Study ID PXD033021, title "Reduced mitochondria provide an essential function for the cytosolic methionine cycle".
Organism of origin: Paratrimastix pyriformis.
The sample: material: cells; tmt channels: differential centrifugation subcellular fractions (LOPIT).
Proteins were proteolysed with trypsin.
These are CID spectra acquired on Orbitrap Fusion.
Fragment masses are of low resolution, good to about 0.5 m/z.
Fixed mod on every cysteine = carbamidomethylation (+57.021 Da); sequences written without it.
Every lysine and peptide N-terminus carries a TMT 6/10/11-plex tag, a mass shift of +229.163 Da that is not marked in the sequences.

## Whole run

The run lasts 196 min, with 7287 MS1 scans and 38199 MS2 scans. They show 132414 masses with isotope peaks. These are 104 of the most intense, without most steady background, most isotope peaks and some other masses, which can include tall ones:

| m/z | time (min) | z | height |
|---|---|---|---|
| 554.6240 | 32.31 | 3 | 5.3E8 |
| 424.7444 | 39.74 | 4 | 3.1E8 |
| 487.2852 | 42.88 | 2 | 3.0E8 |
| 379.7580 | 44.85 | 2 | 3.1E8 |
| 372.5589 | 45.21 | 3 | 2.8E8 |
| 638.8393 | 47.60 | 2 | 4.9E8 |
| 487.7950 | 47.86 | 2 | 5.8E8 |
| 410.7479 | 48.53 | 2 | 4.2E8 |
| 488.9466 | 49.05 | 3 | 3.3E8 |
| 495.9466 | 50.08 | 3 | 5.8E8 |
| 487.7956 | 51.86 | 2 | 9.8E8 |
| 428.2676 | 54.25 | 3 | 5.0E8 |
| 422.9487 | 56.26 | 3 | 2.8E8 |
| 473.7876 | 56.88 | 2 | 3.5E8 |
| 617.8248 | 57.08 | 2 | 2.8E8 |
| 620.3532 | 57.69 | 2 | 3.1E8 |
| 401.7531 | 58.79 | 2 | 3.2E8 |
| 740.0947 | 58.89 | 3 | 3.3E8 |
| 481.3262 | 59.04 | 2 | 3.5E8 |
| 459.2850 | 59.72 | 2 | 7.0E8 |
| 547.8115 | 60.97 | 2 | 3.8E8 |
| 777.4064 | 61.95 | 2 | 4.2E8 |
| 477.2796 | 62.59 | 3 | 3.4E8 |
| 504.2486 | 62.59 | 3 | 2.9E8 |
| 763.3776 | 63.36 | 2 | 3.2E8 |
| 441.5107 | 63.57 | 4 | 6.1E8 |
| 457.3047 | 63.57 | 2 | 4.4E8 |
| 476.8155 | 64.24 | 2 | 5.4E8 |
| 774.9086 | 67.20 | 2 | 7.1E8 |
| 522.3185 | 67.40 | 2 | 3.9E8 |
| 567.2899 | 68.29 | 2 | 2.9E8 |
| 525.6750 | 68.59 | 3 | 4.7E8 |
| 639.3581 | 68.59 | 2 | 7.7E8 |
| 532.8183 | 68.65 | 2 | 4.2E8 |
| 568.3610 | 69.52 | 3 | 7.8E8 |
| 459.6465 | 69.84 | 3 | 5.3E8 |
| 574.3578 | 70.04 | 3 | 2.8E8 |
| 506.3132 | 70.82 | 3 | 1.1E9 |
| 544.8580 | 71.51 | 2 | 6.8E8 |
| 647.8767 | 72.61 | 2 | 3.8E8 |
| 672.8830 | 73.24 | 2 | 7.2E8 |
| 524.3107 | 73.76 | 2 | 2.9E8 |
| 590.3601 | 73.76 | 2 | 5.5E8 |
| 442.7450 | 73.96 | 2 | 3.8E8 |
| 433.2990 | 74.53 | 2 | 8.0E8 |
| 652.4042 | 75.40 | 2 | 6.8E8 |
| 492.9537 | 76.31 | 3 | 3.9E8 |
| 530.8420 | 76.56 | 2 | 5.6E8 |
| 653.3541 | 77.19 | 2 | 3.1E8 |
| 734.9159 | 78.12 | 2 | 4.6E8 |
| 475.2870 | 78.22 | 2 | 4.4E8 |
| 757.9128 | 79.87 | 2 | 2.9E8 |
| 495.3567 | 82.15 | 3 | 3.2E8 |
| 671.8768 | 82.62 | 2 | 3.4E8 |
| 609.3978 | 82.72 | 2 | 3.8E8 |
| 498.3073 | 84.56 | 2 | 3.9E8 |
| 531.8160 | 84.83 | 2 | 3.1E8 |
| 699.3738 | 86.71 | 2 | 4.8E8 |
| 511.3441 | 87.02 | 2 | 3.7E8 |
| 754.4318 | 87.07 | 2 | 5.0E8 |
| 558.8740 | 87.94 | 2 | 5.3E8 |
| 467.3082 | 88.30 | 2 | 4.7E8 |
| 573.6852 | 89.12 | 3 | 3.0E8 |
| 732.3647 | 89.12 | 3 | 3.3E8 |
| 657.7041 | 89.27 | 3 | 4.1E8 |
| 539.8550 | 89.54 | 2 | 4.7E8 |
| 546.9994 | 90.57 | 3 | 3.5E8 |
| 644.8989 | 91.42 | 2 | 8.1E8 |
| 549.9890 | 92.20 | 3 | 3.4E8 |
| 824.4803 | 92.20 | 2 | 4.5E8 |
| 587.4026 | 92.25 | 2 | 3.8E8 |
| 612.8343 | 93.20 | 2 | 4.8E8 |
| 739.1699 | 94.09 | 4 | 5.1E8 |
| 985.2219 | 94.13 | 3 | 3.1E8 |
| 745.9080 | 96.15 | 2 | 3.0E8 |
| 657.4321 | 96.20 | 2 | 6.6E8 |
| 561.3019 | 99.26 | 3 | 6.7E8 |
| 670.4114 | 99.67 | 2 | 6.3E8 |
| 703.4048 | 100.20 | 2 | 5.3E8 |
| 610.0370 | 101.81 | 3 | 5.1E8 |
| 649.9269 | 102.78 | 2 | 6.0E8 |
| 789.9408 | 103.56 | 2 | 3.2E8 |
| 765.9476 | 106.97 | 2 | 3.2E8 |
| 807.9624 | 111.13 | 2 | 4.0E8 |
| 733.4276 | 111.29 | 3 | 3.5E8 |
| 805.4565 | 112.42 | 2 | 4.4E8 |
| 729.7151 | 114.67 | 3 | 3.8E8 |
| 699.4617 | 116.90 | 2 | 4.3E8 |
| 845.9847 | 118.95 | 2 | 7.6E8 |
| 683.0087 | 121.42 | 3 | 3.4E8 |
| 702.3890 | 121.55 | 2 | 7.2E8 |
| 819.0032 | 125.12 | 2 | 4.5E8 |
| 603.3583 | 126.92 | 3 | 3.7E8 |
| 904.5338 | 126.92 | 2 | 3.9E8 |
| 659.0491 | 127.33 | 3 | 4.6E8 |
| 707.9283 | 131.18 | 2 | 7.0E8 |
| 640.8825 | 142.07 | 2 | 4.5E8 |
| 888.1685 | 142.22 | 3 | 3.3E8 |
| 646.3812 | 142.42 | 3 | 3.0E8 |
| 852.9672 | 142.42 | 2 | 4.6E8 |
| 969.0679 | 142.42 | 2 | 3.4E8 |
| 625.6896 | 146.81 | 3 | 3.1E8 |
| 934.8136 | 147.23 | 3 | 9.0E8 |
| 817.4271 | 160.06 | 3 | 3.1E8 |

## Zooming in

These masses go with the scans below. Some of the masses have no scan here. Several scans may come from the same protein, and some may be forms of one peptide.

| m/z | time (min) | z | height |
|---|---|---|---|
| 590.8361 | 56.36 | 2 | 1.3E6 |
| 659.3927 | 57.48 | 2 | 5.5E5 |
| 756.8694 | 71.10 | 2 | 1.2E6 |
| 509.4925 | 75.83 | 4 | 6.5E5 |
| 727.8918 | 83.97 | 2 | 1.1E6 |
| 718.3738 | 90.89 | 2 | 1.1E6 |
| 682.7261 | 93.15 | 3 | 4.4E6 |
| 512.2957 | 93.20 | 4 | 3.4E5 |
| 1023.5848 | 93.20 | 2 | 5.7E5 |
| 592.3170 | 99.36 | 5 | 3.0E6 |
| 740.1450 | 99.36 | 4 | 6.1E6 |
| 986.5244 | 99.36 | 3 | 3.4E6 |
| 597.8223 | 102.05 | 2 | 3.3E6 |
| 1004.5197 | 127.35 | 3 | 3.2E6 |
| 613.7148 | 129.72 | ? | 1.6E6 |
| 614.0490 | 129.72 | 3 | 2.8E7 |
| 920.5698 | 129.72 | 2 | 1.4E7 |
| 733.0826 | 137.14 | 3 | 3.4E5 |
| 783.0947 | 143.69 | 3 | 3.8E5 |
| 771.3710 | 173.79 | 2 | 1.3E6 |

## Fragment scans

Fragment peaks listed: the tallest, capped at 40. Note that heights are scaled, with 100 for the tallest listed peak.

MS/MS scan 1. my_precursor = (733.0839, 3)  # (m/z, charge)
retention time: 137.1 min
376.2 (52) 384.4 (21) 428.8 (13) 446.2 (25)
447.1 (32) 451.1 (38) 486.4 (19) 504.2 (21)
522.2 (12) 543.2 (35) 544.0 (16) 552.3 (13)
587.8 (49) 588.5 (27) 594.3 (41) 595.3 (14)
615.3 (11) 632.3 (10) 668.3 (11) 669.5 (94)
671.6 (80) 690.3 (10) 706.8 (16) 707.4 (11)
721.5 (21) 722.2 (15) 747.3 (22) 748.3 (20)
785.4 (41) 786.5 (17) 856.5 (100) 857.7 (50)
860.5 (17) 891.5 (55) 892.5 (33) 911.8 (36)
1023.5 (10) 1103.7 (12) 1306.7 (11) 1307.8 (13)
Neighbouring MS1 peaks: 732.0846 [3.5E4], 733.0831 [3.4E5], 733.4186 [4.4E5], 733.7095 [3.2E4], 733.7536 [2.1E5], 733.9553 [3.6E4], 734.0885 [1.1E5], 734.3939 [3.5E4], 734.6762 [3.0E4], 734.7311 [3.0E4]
Sequence: AANVTVAPYW[+3.9949]PSLFAK [85%]
Source protein: 60S acidic ribosomal protein P1 (PAPYR_11748, A0ABQ8U5K9)
Peak identities: b7 or y13^2 = 856.5, y9^2 = 671.6, y6 = 891.5, y1 = 376.2, b6 = 785.4, y3 = 594.3, b15^2 = 911.8, y6 isotope = 892.5, y2 = 447.1, y6^2 = 446.2, y11-18^2 = 747.3, b3 = 486.4, b6 isotope = 786.5, y10^2 = 706.8, y3 isotope = 595.3, b7^2 = 428.8, y4 = 707.4, b5-18 = 668.3, b10 = 1306.7, y4-17 = 690.3

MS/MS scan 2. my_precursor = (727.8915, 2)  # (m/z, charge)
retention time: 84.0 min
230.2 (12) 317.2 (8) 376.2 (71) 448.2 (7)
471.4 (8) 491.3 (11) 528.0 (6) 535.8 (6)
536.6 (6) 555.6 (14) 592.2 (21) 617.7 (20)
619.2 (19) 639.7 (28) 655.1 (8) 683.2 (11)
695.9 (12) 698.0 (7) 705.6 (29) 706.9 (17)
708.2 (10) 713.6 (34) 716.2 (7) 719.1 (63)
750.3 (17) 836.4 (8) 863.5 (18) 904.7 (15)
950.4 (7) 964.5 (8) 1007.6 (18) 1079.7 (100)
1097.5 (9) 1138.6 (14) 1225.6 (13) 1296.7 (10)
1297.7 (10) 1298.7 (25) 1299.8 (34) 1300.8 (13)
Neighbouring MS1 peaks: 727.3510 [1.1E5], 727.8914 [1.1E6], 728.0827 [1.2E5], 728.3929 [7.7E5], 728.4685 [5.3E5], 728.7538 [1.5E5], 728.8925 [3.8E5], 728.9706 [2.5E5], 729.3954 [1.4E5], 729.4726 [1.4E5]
Sequence: SMGNMLTDK [99%]
Source protein: Serine hydroxymethyltransferase (PAPYR_5925, A0ABQ8UKY6)
Peak identities: b8 = 1079.7, y1 = 376.2, prec-18^2 = 719.1, y4 = 705.6, y3 = 592.2, b4 = 619.2, b6 = 863.5, y7 = 1007.6, b5 = 750.3, y8 = 1138.6, y2 = 491.3, b7 = 964.5, b1 = 317.2, y5 = 836.4, b2 = 448.2, y6 = 950.4

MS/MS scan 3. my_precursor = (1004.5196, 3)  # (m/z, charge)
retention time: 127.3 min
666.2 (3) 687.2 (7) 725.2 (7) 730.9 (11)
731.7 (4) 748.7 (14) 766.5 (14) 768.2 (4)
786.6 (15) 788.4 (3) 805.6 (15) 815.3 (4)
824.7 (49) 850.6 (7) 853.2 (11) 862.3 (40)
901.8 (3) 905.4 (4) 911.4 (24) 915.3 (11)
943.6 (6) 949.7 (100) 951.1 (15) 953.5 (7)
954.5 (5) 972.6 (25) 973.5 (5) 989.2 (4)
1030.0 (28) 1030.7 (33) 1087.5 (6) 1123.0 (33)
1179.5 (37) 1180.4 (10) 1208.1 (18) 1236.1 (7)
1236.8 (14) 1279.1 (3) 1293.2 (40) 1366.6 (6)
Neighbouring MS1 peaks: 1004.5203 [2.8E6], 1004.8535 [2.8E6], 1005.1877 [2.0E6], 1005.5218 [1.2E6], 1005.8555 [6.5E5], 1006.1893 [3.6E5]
Sequence: EEKKEEAPAEDDGGALGGLFDF [99%]
Source protein: 60S acidic ribosomal protein P1 (PAPYR_11748, A0ABQ8U5K9)
Peak identities: b21^3 = 949.7, b18^3 = 824.7, b19^2 = 1293.2, b19^3 = 862.3, b16^2 = 1179.5, b15^2 = 1123.0, b12^2 = 1030.0, b11^2 = 972.6, b20^3 = 911.4, b17^2 = 1208.1, b17^3 = 805.6, b16^3 = 786.6, b15^3 = 748.7, b7^2 = 766.5, b6^2 = 730.9, b10^2 = 915.3, b9^2 = 850.6, b18^2 = 1236.1, y10 = 953.5, y10 isotope = 954.5, b8^2 = 815.3, y7 = 768.2

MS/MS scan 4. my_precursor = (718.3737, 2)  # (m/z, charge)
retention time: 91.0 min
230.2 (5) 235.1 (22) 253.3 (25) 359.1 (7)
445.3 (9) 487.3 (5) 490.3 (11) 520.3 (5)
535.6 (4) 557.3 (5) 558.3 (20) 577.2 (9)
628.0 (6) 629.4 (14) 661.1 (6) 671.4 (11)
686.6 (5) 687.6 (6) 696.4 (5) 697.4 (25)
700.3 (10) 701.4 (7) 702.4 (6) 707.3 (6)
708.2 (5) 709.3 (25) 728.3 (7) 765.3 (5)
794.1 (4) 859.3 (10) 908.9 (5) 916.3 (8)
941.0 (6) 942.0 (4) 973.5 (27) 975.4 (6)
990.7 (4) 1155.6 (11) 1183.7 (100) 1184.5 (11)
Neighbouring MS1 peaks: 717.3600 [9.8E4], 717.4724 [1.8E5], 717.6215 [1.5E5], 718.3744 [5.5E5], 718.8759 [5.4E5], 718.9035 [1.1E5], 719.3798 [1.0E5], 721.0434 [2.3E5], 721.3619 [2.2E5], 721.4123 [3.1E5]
Sequence: ACPIGMGGPLPH [99%]
Source protein: Serine hydroxymethyltransferase (PAPYR_5925, A0ABQ8UKY6)
Peak identities: b10 = 1183.7, b8 = 973.5, y2 = 253.3, prec-18^2 = 709.3, y2-18 = 235.1, b3 = 558.3, b4 = 671.4, a10 = 1155.6, b10 isotope = 1184.5, b6 = 859.3, a5 = 700.3, y4-18 = 445.3, y6 = 577.2, b7 = 916.3, b5 = 728.3, y10 = 975.4, y5 = 520.3, y8 = 765.3

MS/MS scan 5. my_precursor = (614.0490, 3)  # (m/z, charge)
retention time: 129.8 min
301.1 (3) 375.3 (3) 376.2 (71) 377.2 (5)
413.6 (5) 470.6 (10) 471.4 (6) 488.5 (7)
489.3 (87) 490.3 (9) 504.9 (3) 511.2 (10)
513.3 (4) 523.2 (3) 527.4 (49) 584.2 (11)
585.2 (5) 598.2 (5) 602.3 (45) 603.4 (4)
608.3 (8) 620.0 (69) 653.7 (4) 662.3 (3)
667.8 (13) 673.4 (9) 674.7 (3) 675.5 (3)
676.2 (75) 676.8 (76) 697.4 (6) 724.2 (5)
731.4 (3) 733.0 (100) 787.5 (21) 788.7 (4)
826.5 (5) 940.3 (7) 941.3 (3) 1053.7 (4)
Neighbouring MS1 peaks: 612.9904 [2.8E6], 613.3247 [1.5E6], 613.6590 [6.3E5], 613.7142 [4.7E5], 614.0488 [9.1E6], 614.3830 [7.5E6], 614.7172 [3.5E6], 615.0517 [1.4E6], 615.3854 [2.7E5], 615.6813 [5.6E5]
Sequence: APISVENINAILK [99%]
Source protein: 60S acidic ribosomal protein P1 (PAPYR_11748, A0ABQ8U5K9)
Peak identities: b12^2 = 733.0, y2 = 489.3, b11^2 = 676.8, y1 = 376.2, b10^2 = 620.0, b8^2 = 527.4, y3 = 602.3, y5 = 787.5, b11-18^2 or b11-17^2 = 667.8, b9^2 = 584.2, b3 = 511.2, b7^2 = 470.6, y4 = 673.4, y2 isotope = 490.3, b5 = 697.4, y1 isotope = 377.2, b4 = 598.2, b6 = 826.5, b6^2 = 413.6, y5 isotope = 788.7, b8 = 1053.7, y3 isotope = 603.4, b1 = 301.1

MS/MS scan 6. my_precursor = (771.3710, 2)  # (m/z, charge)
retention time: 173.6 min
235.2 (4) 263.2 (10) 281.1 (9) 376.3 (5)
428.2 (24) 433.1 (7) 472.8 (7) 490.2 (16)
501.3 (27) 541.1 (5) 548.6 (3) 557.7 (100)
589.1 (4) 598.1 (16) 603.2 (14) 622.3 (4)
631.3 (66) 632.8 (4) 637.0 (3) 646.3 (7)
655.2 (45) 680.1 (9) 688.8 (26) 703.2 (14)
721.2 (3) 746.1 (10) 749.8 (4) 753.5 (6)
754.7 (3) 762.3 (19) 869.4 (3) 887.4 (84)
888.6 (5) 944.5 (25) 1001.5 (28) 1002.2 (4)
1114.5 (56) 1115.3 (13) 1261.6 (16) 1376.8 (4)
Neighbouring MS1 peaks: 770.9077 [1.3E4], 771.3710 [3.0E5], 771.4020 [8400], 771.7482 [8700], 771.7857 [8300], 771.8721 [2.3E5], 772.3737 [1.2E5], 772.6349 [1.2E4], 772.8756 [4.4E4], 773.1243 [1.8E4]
Sequence: EDDGGALGGLFDF [99%]
Source protein: 60S acidic ribosomal protein P1 (PAPYR_11748, A0ABQ8U5K9)
Peak identities: b7 = 887.4, b10 = 1114.5, y6 = 655.2, b9 = 1001.5, b8 = 944.5, y3 = 428.2, prec-18^2 = 762.3, b11 = 1261.6, y5 = 598.1, b5 = 703.2, y2-18 = 263.2, y2 = 281.1, b4 = 646.3, b7-18 = 869.4

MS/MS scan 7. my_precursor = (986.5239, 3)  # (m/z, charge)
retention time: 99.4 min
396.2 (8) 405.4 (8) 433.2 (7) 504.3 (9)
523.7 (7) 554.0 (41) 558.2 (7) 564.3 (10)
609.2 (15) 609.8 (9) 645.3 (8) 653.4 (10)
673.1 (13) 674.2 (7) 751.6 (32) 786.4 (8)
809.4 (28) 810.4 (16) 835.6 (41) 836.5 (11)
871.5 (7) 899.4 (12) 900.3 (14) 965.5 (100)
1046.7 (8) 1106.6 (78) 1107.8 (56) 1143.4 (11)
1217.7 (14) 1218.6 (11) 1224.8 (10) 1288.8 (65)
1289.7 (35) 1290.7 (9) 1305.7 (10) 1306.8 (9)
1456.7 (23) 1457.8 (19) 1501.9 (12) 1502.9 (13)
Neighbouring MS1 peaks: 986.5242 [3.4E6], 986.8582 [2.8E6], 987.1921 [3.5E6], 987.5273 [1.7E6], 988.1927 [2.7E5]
Sequence: NVDDLLM[+15.9949]GGGAPAPVAQPEAPAHAGK [99%]
Source protein: 60S acidic ribosomal protein P1 (PAPYR_11748, A0ABQ8U5K9)
Peak identities: y9 = 1106.6, b11 = 1288.8, y9 isotope = 1107.8, y15^2 = 835.6, y9^2 = 554.0, b11 isotope = 1289.7, y13^2 = 751.6, y6 = 809.4, b13 = 1456.7, b13 isotope = 1457.8, y6 isotope = 810.4, b10 or y10-17 = 1217.7, y13 isotope = 1502.9, b4 = 673.1, y13 = 1501.9, b6 or y17^2 = 899.4, y22^2 = 1143.4, y11 = 1305.7, y11^2 = 653.4, y11 isotope = 1306.8, y3 = 504.3, b5 = 786.4, y6^2 = 405.4, b7 = 1046.7, b4 isotope = 674.2, b7^2 = 523.7, y2 = 433.2, b3 = 558.2

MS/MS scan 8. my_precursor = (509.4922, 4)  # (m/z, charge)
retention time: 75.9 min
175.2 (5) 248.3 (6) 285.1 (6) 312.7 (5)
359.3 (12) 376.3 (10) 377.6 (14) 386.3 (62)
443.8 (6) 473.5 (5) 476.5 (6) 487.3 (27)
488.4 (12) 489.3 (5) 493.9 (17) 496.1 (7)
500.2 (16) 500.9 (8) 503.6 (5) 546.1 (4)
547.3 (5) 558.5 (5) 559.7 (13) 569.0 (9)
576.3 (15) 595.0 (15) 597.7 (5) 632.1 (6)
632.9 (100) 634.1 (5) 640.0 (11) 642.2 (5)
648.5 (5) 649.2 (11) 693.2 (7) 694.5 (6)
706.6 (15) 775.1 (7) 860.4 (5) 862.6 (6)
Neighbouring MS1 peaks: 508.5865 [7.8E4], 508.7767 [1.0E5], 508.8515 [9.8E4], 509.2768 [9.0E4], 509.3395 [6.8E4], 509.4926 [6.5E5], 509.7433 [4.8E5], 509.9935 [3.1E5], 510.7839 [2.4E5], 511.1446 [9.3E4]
Sequence: DCAYCHIDFHQLAR [99%]
Source protein: Uncharacterized protein (PAPYR_440, A0ABQ8UXI1)
Peak identities: b8^2 = 632.9, y6^2 = 386.3, y4 = 487.3, y8^2 = 500.2, b9^2 = 706.6, b3 = 576.3, b11^3 or y9-18^2 = 559.7, y3 = 359.3, y10-18^2 = 640.0, y10^2 = 649.2, y9^2 = 569.0, b10^2 = 775.1, y7^2 = 443.8, y1 = 175.2, y5^2 = 312.7

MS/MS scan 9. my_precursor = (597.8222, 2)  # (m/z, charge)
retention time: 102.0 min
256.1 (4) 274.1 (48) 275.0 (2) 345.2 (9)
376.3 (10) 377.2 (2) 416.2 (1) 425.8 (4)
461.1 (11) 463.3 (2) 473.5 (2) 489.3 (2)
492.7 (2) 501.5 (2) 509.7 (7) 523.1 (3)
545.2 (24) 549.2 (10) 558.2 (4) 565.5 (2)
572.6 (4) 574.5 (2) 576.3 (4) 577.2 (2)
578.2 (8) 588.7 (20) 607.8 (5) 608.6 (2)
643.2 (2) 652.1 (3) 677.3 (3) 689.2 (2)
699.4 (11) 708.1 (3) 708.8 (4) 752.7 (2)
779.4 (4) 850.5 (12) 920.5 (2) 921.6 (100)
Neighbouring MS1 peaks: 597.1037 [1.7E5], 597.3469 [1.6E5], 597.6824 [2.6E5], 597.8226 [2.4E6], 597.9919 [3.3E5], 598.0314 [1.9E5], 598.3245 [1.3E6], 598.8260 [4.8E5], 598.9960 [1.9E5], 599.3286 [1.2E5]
Sequence: YFPAAAAPAS [99%]
Source protein: Serine hydroxymethyltransferase (PAPYR_5925, A0ABQ8UKY6)
Peak identities: b7 = 921.6, y3 = 274.1, prec-18^2 = 588.7, b6 = 850.5, y4 = 345.2, y3-18 = 256.1, b5 = 779.4, y7 = 558.2

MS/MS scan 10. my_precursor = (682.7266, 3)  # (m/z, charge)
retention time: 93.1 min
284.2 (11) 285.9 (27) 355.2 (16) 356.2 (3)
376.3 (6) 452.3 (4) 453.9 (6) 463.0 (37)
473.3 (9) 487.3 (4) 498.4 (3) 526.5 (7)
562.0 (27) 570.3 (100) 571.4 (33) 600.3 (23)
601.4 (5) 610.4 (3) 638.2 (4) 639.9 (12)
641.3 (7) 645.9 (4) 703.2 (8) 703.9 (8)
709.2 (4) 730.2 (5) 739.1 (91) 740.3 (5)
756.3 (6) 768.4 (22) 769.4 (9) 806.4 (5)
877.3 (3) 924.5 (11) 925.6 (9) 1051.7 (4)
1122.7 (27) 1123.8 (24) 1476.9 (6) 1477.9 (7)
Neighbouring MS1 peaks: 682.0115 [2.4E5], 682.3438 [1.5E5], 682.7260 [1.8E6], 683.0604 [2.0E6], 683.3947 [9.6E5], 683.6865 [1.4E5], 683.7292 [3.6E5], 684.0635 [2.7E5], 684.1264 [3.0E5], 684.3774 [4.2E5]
Sequence: SAVLPAPADAPADAPPK [99%]
Source protein: Serine hydroxymethyltransferase (PAPYR_5925, A0ABQ8UKY6)
Peak identities: y3 = 570.3, b14^2 = 739.1, y7^2 = 463.0, y3 isotope = 571.4, y3^2 = 285.9, b10^2 = 562.0, b10 = 1122.7, b10 isotope = 1123.8, b4 = 600.3, b6 = 768.4, y11^2 = 639.9, y7 = 924.5, y2 = 473.3, b6 isotope = 769.4, y7 isotope = 925.6, b13^2 = 703.2, b9^2 = 526.5, b14 isotope = 1477.9, y4 = 641.3, b14 = 1476.9, y5 = 756.3, y1 = 376.3, b12^2 = 645.9, b3 = 487.3, b9 = 1051.7, y8^2 = 498.4, b11^2 = 610.4

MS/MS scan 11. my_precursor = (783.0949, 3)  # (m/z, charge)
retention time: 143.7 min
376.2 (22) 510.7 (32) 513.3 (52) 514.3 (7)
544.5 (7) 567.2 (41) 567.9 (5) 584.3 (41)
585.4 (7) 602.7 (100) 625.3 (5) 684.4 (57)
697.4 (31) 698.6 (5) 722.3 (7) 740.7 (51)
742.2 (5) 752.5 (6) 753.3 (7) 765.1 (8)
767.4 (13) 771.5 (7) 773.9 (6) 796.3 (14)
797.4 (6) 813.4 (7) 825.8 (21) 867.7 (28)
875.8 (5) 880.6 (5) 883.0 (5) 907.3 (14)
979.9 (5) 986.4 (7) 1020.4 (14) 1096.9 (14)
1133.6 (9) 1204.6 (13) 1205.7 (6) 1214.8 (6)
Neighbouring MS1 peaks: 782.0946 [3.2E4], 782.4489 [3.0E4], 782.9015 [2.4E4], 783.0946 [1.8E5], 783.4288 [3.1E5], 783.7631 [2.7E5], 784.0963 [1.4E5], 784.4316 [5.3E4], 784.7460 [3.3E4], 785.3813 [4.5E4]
Sequence: CGCDANLIAYLAVLAHK [99%]
Source protein: Serine hydroxymethyltransferase (PAPYR_5925, A0ABQ8UKY6)
Peak identities: b9^2 = 602.7, b10^2 = 684.4, y2 = 513.3, b11^2 = 740.7, y3 = 584.3, b8^2 = 567.2, b7^2 = 510.7, y4 = 697.4, y6 = 867.7, y1 = 376.2, b13^2 = 825.8, b6 = 907.3, b7 = 1020.4, y5 = 796.3, b12-18^2 = 767.4, b9 = 1204.6, b8 = 1133.6, y13^2 = 813.4, b16^2 = 986.4, y3 isotope = 585.4, b4 = 722.3, y2 isotope = 514.3, y5 isotope = 797.4, y9 = 1214.8, b9 isotope = 1205.7, y4 isotope = 698.6

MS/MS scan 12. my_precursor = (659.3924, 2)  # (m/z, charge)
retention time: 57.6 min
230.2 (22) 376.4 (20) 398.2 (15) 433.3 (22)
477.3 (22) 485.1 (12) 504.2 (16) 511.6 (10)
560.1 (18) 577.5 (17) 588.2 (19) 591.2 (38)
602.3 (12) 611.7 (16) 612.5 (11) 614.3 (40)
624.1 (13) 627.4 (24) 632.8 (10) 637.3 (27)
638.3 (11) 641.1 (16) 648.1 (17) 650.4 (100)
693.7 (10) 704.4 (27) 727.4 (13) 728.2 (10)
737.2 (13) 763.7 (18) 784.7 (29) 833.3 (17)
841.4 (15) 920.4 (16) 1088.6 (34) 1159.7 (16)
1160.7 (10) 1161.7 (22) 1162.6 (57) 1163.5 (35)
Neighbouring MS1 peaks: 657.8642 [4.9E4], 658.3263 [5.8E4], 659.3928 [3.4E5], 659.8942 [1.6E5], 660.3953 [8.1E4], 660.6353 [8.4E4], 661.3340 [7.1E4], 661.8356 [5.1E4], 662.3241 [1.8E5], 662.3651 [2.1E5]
Sequence: PASEINTK [99%]
Source protein: Serine hydroxymethyltransferase (PAPYR_5925, A0ABQ8UKY6)
Peak identities: prec-18^2 = 650.4, b4 = 614.3, y3 = 591.2, y4 = 704.4, y2 = 477.3, y1 = 376.4, y5 = 833.3, y6 = 920.4, b2 = 398.2, b6 = 841.4, b5 = 727.4, b3 = 485.1

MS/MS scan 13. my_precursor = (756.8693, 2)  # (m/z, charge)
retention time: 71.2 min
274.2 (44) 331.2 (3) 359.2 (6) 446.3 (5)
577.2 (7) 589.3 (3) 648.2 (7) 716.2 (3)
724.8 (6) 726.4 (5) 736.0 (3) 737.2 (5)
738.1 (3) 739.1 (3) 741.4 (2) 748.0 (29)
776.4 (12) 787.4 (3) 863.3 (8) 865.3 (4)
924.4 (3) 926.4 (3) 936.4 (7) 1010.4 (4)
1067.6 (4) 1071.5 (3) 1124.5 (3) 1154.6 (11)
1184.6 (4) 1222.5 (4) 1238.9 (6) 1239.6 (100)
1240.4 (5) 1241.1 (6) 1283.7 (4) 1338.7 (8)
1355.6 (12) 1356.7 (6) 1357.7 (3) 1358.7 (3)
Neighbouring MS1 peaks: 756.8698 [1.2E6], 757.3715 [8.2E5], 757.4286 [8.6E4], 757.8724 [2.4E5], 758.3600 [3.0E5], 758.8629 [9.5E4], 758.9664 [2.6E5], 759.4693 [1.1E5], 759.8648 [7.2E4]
Sequence: ESMAQSFNDVR [99%]
Source protein: B-box zinc finger family protein (PAPYR_10271, A0ABQ8UBB8)
Peak identities: b9 = 1239.6, y2 = 274.2, prec-18^2 = 748.0, b5 = 776.4, y10 = 1154.6, b10 = 1338.7, b6 = 863.3, y8 = 936.4, b3 = 577.2, b4 = 648.2, b1 = 359.2, b9 isotope = 1240.4, y6 = 737.2, b2 = 446.3, b9-17 = 1222.5, y7 = 865.3, y9 = 1067.6, b7 = 1010.4, y6 isotope = 738.1, a1 = 331.2, b8 = 1124.5

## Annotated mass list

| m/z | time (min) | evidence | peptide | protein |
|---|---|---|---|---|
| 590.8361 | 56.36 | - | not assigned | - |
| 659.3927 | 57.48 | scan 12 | PASEINTK | Serine hydroxymethyltransferase (A0ABQ8UKY6) |
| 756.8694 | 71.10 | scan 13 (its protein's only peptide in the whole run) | ESMAQSFNDVR | B-box zinc finger family protein (A0ABQ8UBB8) (rests on one peptide) |
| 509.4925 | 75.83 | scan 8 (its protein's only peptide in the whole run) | DCAYCHIDFHQLAR | Uncharacterized protein (A0ABQ8UXI1) (rests on one peptide) |
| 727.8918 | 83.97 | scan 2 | SMGNMLTDK | Serine hydroxymethyltransferase (A0ABQ8UKY6) |
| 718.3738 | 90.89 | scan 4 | ACPIGMGGPLPH | Serine hydroxymethyltransferase (A0ABQ8UKY6) |
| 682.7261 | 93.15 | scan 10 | SAVLPAPADAPADAPPK | Serine hydroxymethyltransferase (A0ABQ8UKY6) |
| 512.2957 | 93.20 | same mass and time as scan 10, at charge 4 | SAVLPAPADAPADAPPK | Serine hydroxymethyltransferase (A0ABQ8UKY6) |
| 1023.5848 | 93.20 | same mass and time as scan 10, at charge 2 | SAVLPAPADAPADAPPK | Serine hydroxymethyltransferase (A0ABQ8UKY6) |
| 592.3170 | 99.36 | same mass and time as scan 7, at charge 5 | NVDDLLM[+15.9949]GGGAPAPVAQPEAPAHAGK | 60S acidic ribosomal protein P1 (A0ABQ8U5K9) |
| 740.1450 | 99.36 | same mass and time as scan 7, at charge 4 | NVDDLLM[+15.9949]GGGAPAPVAQPEAPAHAGK | 60S acidic ribosomal protein P1 (A0ABQ8U5K9) |
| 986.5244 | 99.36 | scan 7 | NVDDLLM[+15.9949]GGGAPAPVAQPEAPAHAGK | 60S acidic ribosomal protein P1 (A0ABQ8U5K9) |
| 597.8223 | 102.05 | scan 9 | YFPAAAAPAS | Serine hydroxymethyltransferase (A0ABQ8UKY6) |
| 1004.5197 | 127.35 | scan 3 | EEKKEEAPAEDDGGALGGLFDF | 60S acidic ribosomal protein P1 (A0ABQ8U5K9) |
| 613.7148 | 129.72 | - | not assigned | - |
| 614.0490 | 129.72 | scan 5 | APISVENINAILK | 60S acidic ribosomal protein P1 (A0ABQ8U5K9) |
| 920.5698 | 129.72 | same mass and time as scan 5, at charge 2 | APISVENINAILK | 60S acidic ribosomal protein P1 (A0ABQ8U5K9) |
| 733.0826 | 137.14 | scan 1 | AANVTVAPYW[+3.9949]PSLFAK | 60S acidic ribosomal protein P1 (A0ABQ8U5K9) |
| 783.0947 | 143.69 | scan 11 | CGCDANLIAYLAVLAHK | Serine hydroxymethyltransferase (A0ABQ8UKY6) |
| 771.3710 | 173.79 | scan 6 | EDDGGALGGLFDF | 60S acidic ribosomal protein P1 (A0ABQ8U5K9) |

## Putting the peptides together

- Scans 1, 3, 5, 6 and 7: 5 peptides of 60S acidic ribosomal protein P1 (PAPYR_11748, A0ABQ8U5K9). These scans cover residues 21-49, 55-80 and 93-114 of its 114 residues.
- Scans 2, 4, 9, 10, 11 and 12: 6 peptides of Serine hydroxymethyltransferase (PAPYR_5925, A0ABQ8UKY6). These scans cover residues 24-31, 80-88, 131-147, 334-345, 473-489 and 530-539 of its 539 residues.